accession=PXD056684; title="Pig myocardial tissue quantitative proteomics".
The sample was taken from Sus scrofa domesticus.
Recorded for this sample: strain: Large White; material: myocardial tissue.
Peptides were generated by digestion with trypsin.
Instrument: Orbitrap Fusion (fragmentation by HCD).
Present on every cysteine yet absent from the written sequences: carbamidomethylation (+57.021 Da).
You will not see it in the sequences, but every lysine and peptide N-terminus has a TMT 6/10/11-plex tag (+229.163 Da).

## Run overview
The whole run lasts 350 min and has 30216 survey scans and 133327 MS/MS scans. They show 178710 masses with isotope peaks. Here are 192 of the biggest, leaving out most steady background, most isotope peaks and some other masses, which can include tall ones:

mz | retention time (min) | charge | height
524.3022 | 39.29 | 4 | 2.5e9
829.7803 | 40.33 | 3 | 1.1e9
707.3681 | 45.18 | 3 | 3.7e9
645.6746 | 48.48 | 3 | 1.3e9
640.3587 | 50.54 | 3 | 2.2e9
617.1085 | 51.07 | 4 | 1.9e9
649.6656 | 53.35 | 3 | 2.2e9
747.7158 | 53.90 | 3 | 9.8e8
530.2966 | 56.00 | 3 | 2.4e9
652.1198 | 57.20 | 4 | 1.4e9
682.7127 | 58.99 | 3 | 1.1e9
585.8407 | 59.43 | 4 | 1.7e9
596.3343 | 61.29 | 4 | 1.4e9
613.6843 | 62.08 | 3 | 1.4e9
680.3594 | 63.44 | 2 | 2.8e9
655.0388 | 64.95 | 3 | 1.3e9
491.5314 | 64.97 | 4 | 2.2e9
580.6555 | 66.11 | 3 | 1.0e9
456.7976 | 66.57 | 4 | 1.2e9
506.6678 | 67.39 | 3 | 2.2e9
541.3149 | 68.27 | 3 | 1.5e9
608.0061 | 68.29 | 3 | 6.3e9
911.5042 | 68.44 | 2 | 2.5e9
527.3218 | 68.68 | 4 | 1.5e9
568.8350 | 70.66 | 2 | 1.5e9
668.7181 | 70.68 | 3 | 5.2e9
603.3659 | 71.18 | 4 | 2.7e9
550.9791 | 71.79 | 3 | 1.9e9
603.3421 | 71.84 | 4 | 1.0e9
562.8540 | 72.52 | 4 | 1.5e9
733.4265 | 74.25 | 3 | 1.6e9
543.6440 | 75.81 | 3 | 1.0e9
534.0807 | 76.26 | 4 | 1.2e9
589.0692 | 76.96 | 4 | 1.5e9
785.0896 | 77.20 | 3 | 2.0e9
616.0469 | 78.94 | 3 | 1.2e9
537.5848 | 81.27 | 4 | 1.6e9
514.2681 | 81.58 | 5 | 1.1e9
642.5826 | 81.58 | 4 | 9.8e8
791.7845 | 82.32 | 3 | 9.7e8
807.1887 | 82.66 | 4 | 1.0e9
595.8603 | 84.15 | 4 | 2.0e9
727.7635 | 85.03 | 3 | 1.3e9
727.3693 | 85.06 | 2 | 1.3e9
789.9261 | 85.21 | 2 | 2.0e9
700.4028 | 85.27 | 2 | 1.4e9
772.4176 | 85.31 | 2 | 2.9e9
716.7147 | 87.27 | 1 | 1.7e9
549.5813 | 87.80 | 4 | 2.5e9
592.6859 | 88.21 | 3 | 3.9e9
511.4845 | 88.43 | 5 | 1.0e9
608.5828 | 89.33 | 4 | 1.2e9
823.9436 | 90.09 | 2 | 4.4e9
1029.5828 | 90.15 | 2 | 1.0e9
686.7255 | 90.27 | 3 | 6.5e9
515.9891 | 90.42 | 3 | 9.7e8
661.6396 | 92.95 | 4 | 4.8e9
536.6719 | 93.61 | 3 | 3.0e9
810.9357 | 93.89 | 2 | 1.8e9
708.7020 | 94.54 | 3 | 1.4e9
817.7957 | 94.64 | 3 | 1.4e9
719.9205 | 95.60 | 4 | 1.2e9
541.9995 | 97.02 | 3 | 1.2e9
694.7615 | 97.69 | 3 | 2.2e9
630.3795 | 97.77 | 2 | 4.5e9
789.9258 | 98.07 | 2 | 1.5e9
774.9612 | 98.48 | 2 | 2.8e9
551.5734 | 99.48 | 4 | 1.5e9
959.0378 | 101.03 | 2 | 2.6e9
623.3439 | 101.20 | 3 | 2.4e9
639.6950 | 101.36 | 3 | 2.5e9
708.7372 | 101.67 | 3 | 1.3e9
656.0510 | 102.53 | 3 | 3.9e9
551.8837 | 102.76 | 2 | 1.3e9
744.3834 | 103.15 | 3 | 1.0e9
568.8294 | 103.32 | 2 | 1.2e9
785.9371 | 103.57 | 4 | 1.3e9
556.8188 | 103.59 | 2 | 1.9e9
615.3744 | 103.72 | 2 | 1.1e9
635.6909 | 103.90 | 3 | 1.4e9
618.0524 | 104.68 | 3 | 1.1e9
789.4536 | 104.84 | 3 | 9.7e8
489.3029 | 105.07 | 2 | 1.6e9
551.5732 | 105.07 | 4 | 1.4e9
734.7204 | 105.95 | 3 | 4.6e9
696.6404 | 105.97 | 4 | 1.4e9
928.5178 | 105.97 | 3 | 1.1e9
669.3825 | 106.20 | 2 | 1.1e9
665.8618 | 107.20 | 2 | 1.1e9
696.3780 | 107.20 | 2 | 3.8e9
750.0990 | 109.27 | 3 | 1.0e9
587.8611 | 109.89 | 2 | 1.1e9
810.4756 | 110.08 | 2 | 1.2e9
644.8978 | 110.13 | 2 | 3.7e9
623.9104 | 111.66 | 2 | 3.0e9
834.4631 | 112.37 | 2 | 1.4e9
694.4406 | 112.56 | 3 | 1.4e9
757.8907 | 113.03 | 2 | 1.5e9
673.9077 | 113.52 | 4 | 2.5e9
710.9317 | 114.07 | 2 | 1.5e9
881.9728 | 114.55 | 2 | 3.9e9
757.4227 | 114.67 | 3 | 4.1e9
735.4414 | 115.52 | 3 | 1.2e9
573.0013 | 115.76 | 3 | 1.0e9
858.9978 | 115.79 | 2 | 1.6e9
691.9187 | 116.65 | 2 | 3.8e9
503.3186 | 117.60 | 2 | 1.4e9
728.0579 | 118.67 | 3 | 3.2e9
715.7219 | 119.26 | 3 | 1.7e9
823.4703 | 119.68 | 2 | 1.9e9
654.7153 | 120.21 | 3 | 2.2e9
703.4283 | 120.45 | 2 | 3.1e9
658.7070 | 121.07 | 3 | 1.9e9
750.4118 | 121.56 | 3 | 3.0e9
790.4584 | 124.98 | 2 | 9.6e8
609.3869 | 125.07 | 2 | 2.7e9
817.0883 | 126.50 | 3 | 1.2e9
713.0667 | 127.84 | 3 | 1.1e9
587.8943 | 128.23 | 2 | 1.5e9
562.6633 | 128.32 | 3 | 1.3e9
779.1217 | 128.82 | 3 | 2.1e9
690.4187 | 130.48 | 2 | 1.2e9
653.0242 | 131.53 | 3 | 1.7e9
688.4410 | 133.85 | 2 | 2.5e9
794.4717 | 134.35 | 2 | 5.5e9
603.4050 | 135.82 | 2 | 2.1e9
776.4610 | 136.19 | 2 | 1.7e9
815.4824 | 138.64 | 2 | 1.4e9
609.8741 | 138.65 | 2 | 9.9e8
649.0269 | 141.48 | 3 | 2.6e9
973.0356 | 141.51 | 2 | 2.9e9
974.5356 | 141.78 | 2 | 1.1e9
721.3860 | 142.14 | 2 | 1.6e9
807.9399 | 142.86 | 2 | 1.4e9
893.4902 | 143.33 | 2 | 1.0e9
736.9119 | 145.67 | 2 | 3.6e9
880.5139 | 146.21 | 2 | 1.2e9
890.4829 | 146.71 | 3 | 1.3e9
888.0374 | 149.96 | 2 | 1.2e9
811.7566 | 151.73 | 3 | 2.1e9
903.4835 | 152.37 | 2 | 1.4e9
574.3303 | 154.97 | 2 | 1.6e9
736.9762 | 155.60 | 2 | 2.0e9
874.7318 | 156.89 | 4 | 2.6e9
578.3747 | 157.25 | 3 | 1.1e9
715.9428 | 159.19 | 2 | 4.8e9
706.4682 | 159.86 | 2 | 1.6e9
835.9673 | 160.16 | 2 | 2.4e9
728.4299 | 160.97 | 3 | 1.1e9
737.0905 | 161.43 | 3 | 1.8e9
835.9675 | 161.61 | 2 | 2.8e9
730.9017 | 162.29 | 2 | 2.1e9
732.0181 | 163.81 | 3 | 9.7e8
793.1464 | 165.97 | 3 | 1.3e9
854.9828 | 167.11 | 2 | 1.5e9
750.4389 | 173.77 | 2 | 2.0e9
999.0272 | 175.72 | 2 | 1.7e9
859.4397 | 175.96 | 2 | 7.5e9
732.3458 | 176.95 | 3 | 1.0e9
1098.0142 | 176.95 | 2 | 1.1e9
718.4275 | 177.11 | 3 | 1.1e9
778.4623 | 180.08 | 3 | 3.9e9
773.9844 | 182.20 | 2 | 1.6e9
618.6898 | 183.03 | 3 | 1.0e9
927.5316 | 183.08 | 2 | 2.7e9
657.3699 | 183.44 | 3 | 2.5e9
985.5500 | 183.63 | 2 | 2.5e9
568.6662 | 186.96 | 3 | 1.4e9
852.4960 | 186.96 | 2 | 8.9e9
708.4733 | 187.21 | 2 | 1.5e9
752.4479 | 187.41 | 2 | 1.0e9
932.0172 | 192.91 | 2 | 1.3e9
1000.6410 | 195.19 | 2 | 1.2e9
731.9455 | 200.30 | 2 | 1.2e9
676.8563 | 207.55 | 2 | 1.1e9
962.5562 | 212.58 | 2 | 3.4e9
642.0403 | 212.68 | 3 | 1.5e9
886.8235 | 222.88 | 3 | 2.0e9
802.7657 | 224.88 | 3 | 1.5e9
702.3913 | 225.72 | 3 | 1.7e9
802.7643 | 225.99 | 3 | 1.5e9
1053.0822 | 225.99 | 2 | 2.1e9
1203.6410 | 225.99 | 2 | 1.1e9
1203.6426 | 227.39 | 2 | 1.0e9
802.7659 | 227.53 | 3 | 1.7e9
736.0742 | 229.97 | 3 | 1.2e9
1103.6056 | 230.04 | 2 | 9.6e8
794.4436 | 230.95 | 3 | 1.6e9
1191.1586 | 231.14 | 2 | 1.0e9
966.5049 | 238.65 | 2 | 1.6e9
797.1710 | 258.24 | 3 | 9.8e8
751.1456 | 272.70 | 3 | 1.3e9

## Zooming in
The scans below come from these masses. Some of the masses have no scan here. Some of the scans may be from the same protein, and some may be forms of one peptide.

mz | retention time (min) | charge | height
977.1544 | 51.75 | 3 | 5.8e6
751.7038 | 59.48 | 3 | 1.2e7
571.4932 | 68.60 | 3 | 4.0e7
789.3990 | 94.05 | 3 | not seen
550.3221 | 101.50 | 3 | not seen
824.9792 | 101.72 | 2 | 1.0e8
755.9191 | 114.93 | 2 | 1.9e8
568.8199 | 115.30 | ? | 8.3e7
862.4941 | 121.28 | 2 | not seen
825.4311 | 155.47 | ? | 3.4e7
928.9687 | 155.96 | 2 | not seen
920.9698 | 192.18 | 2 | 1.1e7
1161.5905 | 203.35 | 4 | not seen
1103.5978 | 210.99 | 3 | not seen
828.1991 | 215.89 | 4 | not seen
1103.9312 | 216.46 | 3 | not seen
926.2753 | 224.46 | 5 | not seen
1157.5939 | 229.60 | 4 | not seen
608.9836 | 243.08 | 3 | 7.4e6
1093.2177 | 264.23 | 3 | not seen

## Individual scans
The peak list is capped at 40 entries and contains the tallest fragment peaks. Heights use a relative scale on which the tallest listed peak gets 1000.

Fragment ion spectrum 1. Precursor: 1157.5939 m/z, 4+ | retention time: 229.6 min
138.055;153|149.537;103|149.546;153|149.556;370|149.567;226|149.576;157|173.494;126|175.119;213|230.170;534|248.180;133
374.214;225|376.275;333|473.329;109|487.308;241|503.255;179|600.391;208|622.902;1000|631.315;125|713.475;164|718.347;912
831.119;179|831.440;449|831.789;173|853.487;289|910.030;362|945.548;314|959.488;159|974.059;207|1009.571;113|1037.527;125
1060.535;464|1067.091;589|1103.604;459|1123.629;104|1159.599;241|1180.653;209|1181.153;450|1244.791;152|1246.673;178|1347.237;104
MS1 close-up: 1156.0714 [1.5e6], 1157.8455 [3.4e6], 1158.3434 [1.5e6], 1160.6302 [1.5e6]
Leading candidate: SAVLISSKPGCFIAGADINMLSACTTSQEVTQISQEAQR, 0.99
Source protein: Trifunctional enzyme subunit alpha, mitochondrial (HADHA, Q29554)
Peak annotations:
  175.119 y1
  374.214 y3
  503.255 y4
  631.315 y5
  718.347 y6
  959.488 y8
  1060.535 y9
  1159.599 y10
  487.308 b3
  600.391 b4
  713.475 b5
  1244.791 b8
  622.902 b8++
  853.487 b12++
  910.030 b13++
  945.548 b14++
  974.059 b15++
  1009.571 b16++
  1067.091 b17++
  1123.629 b18++
  1180.653 b19++
  230.170 tag ion
  1181.153 b19++ isotope

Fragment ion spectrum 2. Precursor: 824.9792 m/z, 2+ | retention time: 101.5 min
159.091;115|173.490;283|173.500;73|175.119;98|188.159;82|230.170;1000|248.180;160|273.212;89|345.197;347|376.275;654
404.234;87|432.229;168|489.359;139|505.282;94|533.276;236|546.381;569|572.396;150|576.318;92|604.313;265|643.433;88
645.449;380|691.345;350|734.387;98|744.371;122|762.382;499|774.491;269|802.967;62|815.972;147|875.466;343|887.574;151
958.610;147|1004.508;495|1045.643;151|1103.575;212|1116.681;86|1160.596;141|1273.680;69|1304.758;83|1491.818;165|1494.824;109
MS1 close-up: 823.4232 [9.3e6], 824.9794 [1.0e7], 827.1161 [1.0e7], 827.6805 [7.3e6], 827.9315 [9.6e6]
Leading candidate: DSTASAIEVGLK, 0.99
Source protein: a variant or close relative of Trifunctional enzyme subunit alpha, mitochondrial (HADHA, Q29554)
Peak annotations:
  376.275 y1
  489.359 y2
  546.381 y3
  645.449 y4
  774.491 y5
  887.574 y6
  958.610 y7
  1045.643 y8
  1116.681 y9
  1304.758 y11
  345.197 b1
  432.229 b2
  533.276 b3
  604.313 b4
  691.345 b5
  762.382 b6
  875.466 b7
  1004.508 b8
  1103.575 b9
  1160.596 b10
  1273.680 b11
  744.371 b6-H2O
  404.234 a2
  505.282 a3
  576.318 a4
  734.387 a6
  815.972 precursor-H2O++
  230.170 tag ion

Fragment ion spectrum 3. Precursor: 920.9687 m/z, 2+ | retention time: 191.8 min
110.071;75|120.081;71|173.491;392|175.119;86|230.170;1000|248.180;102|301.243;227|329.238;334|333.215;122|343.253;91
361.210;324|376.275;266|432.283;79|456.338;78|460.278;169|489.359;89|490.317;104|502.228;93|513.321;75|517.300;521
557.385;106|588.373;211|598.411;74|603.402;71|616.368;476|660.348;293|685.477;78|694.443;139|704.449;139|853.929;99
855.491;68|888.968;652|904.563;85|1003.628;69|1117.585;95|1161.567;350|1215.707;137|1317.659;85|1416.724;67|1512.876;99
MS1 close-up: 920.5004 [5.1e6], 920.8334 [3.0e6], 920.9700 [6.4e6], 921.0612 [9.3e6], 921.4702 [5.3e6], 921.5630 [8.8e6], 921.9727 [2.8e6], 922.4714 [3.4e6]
Leading candidate: MVGVPAAFDMM[Oxidation]LTGR, 0.50; else MVGVPAAFDM[Oxidation]MLTGR, 0.50
Localization is not certain.
Source protein: Trifunctional enzyme subunit alpha, mitochondrial (HADHA, Q29554)
Peak annotations for the leading candidate:
  175.119 y1
  361.210 b1
  460.278 b2
  517.300 b3
  616.368 b4
  855.491 b7
  1117.585 b9
  660.348 y6-CH4SO
  1161.567 y11-CH4SO
  1317.659 y13-CH4SO
  1416.724 y14-CH4SO
  333.215 a1
  432.283 a2
  588.373 a4
  888.968 precursor-CH4SO++
  502.228 int(PAAFD)
  120.081 immonium F
  230.170 tag ion
Likely co-fragmented peptide: VPSLPDVTVTLGGK/2 at m/z 921.06, with y1 376.275, y3 490.317, b3 513.321, y4 603.402, y5 704.449, y7 904.563, y8 1003.628, y10 1215.707, y13 1512.876

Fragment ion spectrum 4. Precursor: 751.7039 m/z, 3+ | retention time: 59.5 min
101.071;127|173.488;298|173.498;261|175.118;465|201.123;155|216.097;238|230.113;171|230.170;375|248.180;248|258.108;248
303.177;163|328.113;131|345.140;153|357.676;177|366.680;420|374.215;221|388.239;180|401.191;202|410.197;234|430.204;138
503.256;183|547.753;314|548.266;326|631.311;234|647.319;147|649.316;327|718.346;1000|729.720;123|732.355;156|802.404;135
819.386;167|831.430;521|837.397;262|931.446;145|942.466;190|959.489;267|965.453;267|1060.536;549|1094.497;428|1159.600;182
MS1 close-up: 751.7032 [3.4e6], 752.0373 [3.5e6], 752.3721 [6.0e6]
Relative to scan 1, this peptide measures about 2374.26 Da lighter. Shared peaks include that scan's y1, y3, y4, y5, y6, y8, y9 and y10.
Leading candidate: SACTTSQEVTQISQEAQR, 0.99
Source protein: Trifunctional enzyme subunit alpha, mitochondrial (HADHA, Q29554)
Peak annotations:
  175.118 y1
  303.177 y2
  374.215 y3
  503.256 y4
  631.311 y5
  718.346 y6
  831.430 y7
  959.489 y8
  1060.536 y9
  1159.600 y10
  388.239 b2
  548.266 b3
  649.316 b4
  837.397 b6
  965.453 b7
  1094.497 b8
  942.466 y8-NH3
  732.355 b5-H2O
  819.386 b6-H2O
  201.123 int(VT)
  216.097 int(SQ)
  230.113 int(TQ)
  258.108 int(QE)
  345.140 int(SQE)
  101.071 immonium Q
  230.170 tag ion

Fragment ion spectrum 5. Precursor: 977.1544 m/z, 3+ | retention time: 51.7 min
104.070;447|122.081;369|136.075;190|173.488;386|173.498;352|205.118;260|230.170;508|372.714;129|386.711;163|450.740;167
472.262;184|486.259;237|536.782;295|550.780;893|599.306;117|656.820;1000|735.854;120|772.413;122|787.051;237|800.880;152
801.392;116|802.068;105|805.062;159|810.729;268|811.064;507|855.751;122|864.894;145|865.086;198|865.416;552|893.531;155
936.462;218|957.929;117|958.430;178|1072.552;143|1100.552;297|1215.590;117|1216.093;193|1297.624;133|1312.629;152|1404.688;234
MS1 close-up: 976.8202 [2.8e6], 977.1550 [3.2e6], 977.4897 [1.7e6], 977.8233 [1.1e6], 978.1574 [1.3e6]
Leading candidate: RQ[Deamidated]QEGFKPNYMENREQEMR, 0.30; else RQQ[Deamidated]EGFKPNYMENREQEMR, 0.30
Localization is not certain.
Source protein: Paraspeckle component 1 (PSPC1, A0A286ZKW2), if the peptide is right
Peak annotations for the leading candidate:
  772.413 b4
  386.711 b4++
  1312.629 b17++
  136.075 immonium Y
  230.170 tag ion

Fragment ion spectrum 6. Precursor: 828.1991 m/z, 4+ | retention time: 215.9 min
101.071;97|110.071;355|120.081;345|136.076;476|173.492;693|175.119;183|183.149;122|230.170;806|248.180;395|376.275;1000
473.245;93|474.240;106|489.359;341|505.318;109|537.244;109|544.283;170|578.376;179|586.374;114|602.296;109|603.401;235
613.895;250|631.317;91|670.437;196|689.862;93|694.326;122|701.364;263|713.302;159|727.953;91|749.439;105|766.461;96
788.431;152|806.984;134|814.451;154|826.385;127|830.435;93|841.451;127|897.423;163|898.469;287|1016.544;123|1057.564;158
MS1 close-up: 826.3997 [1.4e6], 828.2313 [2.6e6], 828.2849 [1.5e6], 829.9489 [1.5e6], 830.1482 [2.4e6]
Leading candidate: STKPIVAAIN[Deamidated]GTCLGGGLELAISCQYR with an M+1 precursor, 0.90
Source protein: Trifunctional enzyme subunit alpha, mitochondrial (HADHA, Q29554)
Peak annotations:
  175.119 y1
  713.302 y5
  826.385 y6
  897.423 y7
  578.376 b7++
  613.895 b8++
  670.437 b9++
  727.953 b10++
  806.984 b12++
  101.071 immonium Q
  136.076 immonium Y
  230.170 tag ion

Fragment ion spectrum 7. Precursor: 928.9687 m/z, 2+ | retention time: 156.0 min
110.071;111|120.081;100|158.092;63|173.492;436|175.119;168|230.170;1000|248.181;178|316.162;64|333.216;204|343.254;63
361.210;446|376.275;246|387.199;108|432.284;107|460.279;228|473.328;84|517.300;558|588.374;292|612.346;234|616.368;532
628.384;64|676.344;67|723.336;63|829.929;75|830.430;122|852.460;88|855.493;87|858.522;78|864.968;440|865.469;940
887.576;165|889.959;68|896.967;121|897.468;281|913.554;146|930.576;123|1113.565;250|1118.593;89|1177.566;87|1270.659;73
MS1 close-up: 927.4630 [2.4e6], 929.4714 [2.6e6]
Leading candidate: MVGVPAAFDM[Oxidation]M[Oxidation]LTGR, 0.90
Source protein: Trifunctional enzyme subunit alpha, mitochondrial (HADHA, Q29554)
Peak annotations:
  175.119 y1
  361.210 b1
  460.279 b2
  517.300 b3
  616.368 b4
  855.493 b7
  158.092 y1-NH3
  316.162 y3-NH3
  676.344 y6-CH4SO
  1177.566 y11-CH4SO
  333.216 a1
  432.284 a2
  588.374 a4
  896.967 precursor-CH4SO++
  120.081 immonium F
  230.170 tag ion

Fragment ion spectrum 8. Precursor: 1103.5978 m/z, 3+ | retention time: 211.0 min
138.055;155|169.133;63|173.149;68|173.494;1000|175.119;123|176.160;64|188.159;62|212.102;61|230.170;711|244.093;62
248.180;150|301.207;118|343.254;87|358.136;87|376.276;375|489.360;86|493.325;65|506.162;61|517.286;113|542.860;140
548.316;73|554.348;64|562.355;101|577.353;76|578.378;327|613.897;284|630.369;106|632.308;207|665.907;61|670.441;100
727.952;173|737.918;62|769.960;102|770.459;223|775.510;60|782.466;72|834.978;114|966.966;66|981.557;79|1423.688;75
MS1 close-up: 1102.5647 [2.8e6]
Leading candidate: STKPIVAAIN[Deamidated]GTCLGGGLELAISCQYR, 0.90
Source protein: Trifunctional enzyme subunit alpha, mitochondrial (HADHA, Q29554)
Peak annotations:
  175.119 y1
  1423.688 y13
  775.510 b3
  493.325 b5++
  542.860 b6++
  578.378 b7++
  613.897 b8++
  670.441 b9++
  727.952 b10++
  230.170 tag ion

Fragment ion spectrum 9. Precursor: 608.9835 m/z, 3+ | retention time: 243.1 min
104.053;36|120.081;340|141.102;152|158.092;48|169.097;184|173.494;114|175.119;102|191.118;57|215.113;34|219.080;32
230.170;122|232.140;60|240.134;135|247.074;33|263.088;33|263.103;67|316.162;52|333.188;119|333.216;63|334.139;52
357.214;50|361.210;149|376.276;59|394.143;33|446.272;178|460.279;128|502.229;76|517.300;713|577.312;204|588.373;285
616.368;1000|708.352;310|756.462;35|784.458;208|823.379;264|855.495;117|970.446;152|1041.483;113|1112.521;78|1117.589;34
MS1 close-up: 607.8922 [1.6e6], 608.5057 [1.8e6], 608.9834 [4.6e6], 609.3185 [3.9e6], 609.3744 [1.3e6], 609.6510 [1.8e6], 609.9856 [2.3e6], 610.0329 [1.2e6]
Compared with scan 7, the neutral mass is about 31.99 Da lighter. Shared peaks include that scan's b1, b2, b3, b4, b7 and y1.
Leading candidate: MVGVPAAFDMMLTGR, 0.99
Source protein: Trifunctional enzyme subunit alpha, mitochondrial (HADHA, Q29554)
Peak annotations:
  175.119 y1
  232.140 y2
  333.188 y3
  446.272 y4
  577.312 y5
  708.352 y6
  823.379 y7
  970.446 y8
  1041.483 y9
  1112.521 y10
  361.210 b1
  460.279 b2
  517.300 b3
  616.368 b4
  784.458 b6
  855.495 b7
  1117.589 b9
  158.092 y1-NH3
  215.113 y2-NH3
  316.162 y3-NH3
  333.216 a1
  588.373 a4
  756.462 a6
  141.102 int(PA-CO)
  169.097 int(PA)
  219.080 int(DM-CO)
  240.134 int(PAA)
  247.074 int(DM)
  263.088 int(MM)
  263.103 int(FD)
  334.139 int(AFD)
  394.143 int(FDM)
  502.229 int(PAAFD)
  104.053 immonium M
  120.081 immonium F
  230.170 tag ion

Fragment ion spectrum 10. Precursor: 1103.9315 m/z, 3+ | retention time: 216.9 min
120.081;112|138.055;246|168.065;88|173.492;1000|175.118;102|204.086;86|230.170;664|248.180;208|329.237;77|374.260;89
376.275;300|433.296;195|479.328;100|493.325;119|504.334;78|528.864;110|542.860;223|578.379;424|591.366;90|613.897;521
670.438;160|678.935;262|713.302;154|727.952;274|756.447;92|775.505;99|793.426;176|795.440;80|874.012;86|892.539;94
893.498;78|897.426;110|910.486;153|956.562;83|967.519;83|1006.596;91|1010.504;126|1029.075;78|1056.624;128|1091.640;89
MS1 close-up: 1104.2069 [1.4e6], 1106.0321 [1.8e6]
Leading candidate: STKPIVAAIN[Deamidated]GTCLGGGLELAISCQYR with an M+1 precursor, 0.90
Source protein: Trifunctional enzyme subunit alpha, mitochondrial (HADHA, Q29554)
Peak annotations:
  175.118 y1
  713.302 y5
  897.426 y7
  1010.504 y8
  775.505 b3
  493.325 b5++
  542.860 b6++
  578.379 b7++
  613.897 b8++
  670.438 b9++
  727.952 b10++
  1029.075 b17++
  230.170 tag ion

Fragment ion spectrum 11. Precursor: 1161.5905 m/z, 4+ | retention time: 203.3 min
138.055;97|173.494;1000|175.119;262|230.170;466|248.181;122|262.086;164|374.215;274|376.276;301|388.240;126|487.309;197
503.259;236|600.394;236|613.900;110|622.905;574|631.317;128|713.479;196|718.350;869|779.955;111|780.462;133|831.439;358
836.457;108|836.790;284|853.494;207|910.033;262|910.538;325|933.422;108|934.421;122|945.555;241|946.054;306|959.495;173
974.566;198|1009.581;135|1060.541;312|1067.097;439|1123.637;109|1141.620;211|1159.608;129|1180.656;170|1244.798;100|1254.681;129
Against scan 1, the neutral mass is about 15.99 Da heavier. The peaks in common include scan 1's y1, y3, y4, y5, y6, y8, y9 and y10.
Leading candidate: SAVLISSKPGCFIAGADINM[Oxidation]LSACTTSQEVTQISQEAQR, 0.99
Source protein: Trifunctional enzyme subunit alpha, mitochondrial (HADHA, Q29554)
Peak annotations:
  175.119 y1
  374.215 y3
  503.259 y4
  631.317 y5
  718.350 y6
  831.439 y7
  959.495 y8
  1060.541 y9
  1159.608 y10
  388.240 b2
  487.309 b3
  600.394 b4
  713.479 b5
  1244.798 b8
  622.905 b8++
  779.955 b11++
  853.494 b12++
  910.033 b13++
  945.555 b14++
  1009.581 b16++
  1067.097 b17++
  1123.637 b18++
  1180.656 b19++
  613.900 b8-H2O++
  262.086 int(NM[Oxidation])
  230.170 tag ion
  780.462 b11++ isotope
  910.538 b13++ isotope
  946.054 b14++ isotope

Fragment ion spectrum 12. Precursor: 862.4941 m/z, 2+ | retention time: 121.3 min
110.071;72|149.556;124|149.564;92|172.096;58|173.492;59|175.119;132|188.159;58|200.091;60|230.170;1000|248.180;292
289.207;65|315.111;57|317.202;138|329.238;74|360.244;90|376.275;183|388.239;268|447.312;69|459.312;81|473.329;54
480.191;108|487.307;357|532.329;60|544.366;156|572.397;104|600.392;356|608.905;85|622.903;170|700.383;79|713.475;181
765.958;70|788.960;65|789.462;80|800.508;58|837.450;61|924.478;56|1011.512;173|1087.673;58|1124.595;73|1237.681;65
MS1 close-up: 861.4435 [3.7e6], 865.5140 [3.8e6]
Compared with scan 1, this peptide measures about 2903.37 Da lighter. Shared peaks include that scan's b3, b4, b5 and b8++.
Leading candidate: SAVLISSKPGCF, 0.99
Source protein: Trifunctional enzyme subunit alpha, mitochondrial (HADHA, Q29554)
Peak annotations:
  480.191 y4
  837.450 y5
  924.478 y6
  1011.512 y7
  1124.595 y8
  1237.681 y9
  317.202 b1
  388.239 b2
  487.307 b3
  600.392 b4
  713.475 b5
  800.508 b6
  622.903 b8++
  289.207 a1
  360.244 a2
  459.312 a3
  572.397 a4
  315.111 int(PGC)
  532.329 int(SSK)
  230.170 tag ion

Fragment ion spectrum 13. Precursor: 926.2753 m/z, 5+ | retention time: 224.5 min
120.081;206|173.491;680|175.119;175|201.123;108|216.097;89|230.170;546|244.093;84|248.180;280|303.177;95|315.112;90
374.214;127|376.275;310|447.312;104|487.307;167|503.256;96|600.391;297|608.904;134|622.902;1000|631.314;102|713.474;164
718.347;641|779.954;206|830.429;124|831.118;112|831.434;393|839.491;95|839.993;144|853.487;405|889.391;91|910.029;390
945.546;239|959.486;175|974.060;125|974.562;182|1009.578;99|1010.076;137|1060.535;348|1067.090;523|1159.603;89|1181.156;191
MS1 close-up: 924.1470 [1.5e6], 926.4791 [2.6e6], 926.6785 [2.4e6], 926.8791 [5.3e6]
Same neutral mass as scan 1, at another charge, but 5 min earlier. Shared peaks include that scan's y1, y3, y4, y5, y6, y8, y9 and y10.
Leading candidate: SAVLISSKPGCFIAGADINMLSACTTSQEVTQISQEAQR, 0.99
Source protein: Trifunctional enzyme subunit alpha, mitochondrial (HADHA, Q29554)
Peak annotations:
  175.119 y1
  303.177 y2
  374.214 y3
  503.256 y4
  631.314 y5
  718.347 y6
  831.434 y7
  959.486 y8
  1060.535 y9
  1159.603 y10
  487.307 b3
  600.391 b4
  713.474 b5
  622.902 b8++
  779.954 b11++
  853.487 b12++
  910.029 b13++
  945.546 b14++
  974.060 b15++
  1009.578 b16++
  1067.090 b17++
  201.123 int(IS)
  216.097 int(SQ)
  244.093 int(GAD)
  315.112 int(PGC)
  120.081 immonium F
  230.170 tag ion
  974.562 b15++ isotope
  1010.076 b16++ isotope

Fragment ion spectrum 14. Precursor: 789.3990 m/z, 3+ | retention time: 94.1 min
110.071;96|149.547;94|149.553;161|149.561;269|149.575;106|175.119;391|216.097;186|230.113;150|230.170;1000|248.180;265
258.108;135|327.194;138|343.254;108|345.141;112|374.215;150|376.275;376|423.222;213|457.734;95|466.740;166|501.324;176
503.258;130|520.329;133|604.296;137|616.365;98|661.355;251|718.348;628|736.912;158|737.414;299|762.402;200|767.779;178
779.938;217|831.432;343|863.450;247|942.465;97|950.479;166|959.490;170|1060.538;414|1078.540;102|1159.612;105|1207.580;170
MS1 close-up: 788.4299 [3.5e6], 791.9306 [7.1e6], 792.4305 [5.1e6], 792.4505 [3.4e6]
Compared with scan 4, this peptide measures about 113.09 Da heavier. Shared peaks include that scan's y1, y3, y4, y6, y7, y8, y9 and y10. Moved by the same mass: scan 4's b2 to 501.324 (b3 here), b3 to 661.355 (b4 here), b4 to 762.402 (b5 here), b6 to 950.479 (b7 here), b7 to 1078.540 (b8 here).
Leading candidate: LSACTTSQEVTQISQEAQR, 0.99
Source protein: Trifunctional enzyme subunit alpha, mitochondrial (HADHA, Q29554)
Peak annotations:
  175.119 y1
  374.215 y3
  503.258 y4
  718.348 y6
  831.432 y7
  959.490 y8
  1060.538 y9
  1159.612 y10
  343.254 b1
  501.324 b3
  661.355 b4
  762.402 b5
  863.450 b6
  950.479 b7
  1078.540 b8
  1207.580 b9
  942.465 y8-NH3
  216.097 int(SQ)
  230.113 int(TQ)
  258.108 int(QE)
  345.141 int(SQE)
  230.170 tag ion

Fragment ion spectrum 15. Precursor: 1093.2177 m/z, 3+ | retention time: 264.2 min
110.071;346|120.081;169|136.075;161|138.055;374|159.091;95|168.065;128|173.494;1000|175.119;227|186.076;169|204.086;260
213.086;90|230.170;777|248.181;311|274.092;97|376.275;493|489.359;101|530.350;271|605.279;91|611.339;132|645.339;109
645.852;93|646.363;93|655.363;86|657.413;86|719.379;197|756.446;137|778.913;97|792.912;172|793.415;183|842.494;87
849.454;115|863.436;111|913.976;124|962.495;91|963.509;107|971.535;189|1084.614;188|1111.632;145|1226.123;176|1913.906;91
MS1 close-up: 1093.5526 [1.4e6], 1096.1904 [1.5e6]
Leading candidate: VNTLGQELHSEFIEVM[Oxidation]NEVWSSSQIR, 0.99
Source protein: Trifunctional enzyme subunit alpha, mitochondrial (HADHA, Q29554)
Peak annotations:
  175.119 y1
  863.436 y7
  962.495 y8
  657.413 b4
  842.494 b6
  971.535 b7
  1084.614 b8
  611.339 b9++
  719.379 b11++
  792.912 b12++
  849.454 b13++
  913.976 b14++
  963.509 b15++
  645.852 b10-H2O++
  110.071 immonium H
  120.081 immonium F
  159.091 immonium W
  230.170 tag ion
  793.415 b12++ isotope

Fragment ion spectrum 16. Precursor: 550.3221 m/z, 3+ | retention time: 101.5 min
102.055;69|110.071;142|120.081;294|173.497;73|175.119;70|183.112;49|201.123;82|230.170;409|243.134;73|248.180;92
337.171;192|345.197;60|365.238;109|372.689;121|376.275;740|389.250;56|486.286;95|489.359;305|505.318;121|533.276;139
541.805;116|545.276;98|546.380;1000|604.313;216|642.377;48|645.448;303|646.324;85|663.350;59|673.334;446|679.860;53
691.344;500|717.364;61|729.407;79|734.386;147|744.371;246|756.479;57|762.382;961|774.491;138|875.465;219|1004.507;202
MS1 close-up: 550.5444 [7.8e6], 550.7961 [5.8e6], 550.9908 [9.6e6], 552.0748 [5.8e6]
The same neutral mass as scan 2, at another charge and at about the same time. The peaks in common include scan 2's b6, b7, b8, y1, y2, y3, y4 and y5.
Leading candidate: DSTASAIEVGLK, 0.99
Source protein: a variant or close relative of Trifunctional enzyme subunit alpha, mitochondrial (HADHA, Q29554)
Peak annotations:
  376.275 y1
  489.359 y2
  546.380 y3
  645.448 y4
  774.491 y5
  345.197 b1
  533.276 b3
  604.313 b4
  691.344 b5
  762.382 b6
  875.465 b7
  1004.507 b8
  756.479 y5-H2O
  673.334 b5-H2O
  744.371 b6-H2O
  663.350 a5
  734.386 a6
  243.134 int(IE)
  102.055 immonium E
  230.170 tag ion

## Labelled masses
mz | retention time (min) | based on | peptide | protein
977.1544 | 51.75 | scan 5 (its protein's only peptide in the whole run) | RQ[Deamidated]QEGFKPNYMENREQEMR (only a guess) | PSPC1, if the peptide is right (rests on one peptide)
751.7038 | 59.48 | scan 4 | SACTTSQEVTQISQEAQR | HADHA
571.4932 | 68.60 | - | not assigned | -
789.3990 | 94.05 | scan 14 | LSACTTSQEVTQISQEAQR | HADHA
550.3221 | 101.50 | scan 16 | DSTASAIEVGLK | a variant or close relative of HADHA
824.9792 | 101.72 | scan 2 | DSTASAIEVGLK | a variant or close relative of HADHA
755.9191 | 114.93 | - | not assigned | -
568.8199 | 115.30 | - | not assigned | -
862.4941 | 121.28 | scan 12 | SAVLISSKPGCF | HADHA
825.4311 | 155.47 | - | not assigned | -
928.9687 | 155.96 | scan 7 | MVGVPAAFDM[Oxidation]M[Oxidation]LTGR | HADHA
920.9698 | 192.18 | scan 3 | MVGVPAAFDMM[Oxidation]LTGR (site uncertain) | HADHA
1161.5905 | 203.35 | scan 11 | SAVLISSKPGCFIAGADINM[Oxidation]LSACTTSQEVTQISQEAQR | HADHA
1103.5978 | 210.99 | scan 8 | STKPIVAAIN[Deamidated]GTCLGGGLELAISCQYR | HADHA
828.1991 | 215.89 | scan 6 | STKPIVAAIN[Deamidated]GTCLGGGLELAISCQYR with an M+1 precursor | HADHA
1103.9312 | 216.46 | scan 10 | STKPIVAAIN[Deamidated]GTCLGGGLELAISCQYR with an M+1 precursor | HADHA
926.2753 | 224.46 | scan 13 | SAVLISSKPGCFIAGADINMLSACTTSQEVTQISQEAQR | HADHA
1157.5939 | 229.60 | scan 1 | SAVLISSKPGCFIAGADINMLSACTTSQEVTQISQEAQR | HADHA
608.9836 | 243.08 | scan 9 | MVGVPAAFDMMLTGR | HADHA
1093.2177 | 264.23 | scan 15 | VNTLGQELHSEFIEVM[Oxidation]NEVWSSSQIR | HADHA

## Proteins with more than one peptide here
- Scans 1, 2, 3, 4, 6, 7, 8, 9, 10, 11, 12, 13, 14, 15 and 16: 8 peptides of Trifunctional enzyme subunit alpha, mitochondrial (HADHA, Q29554) or of its close relatives.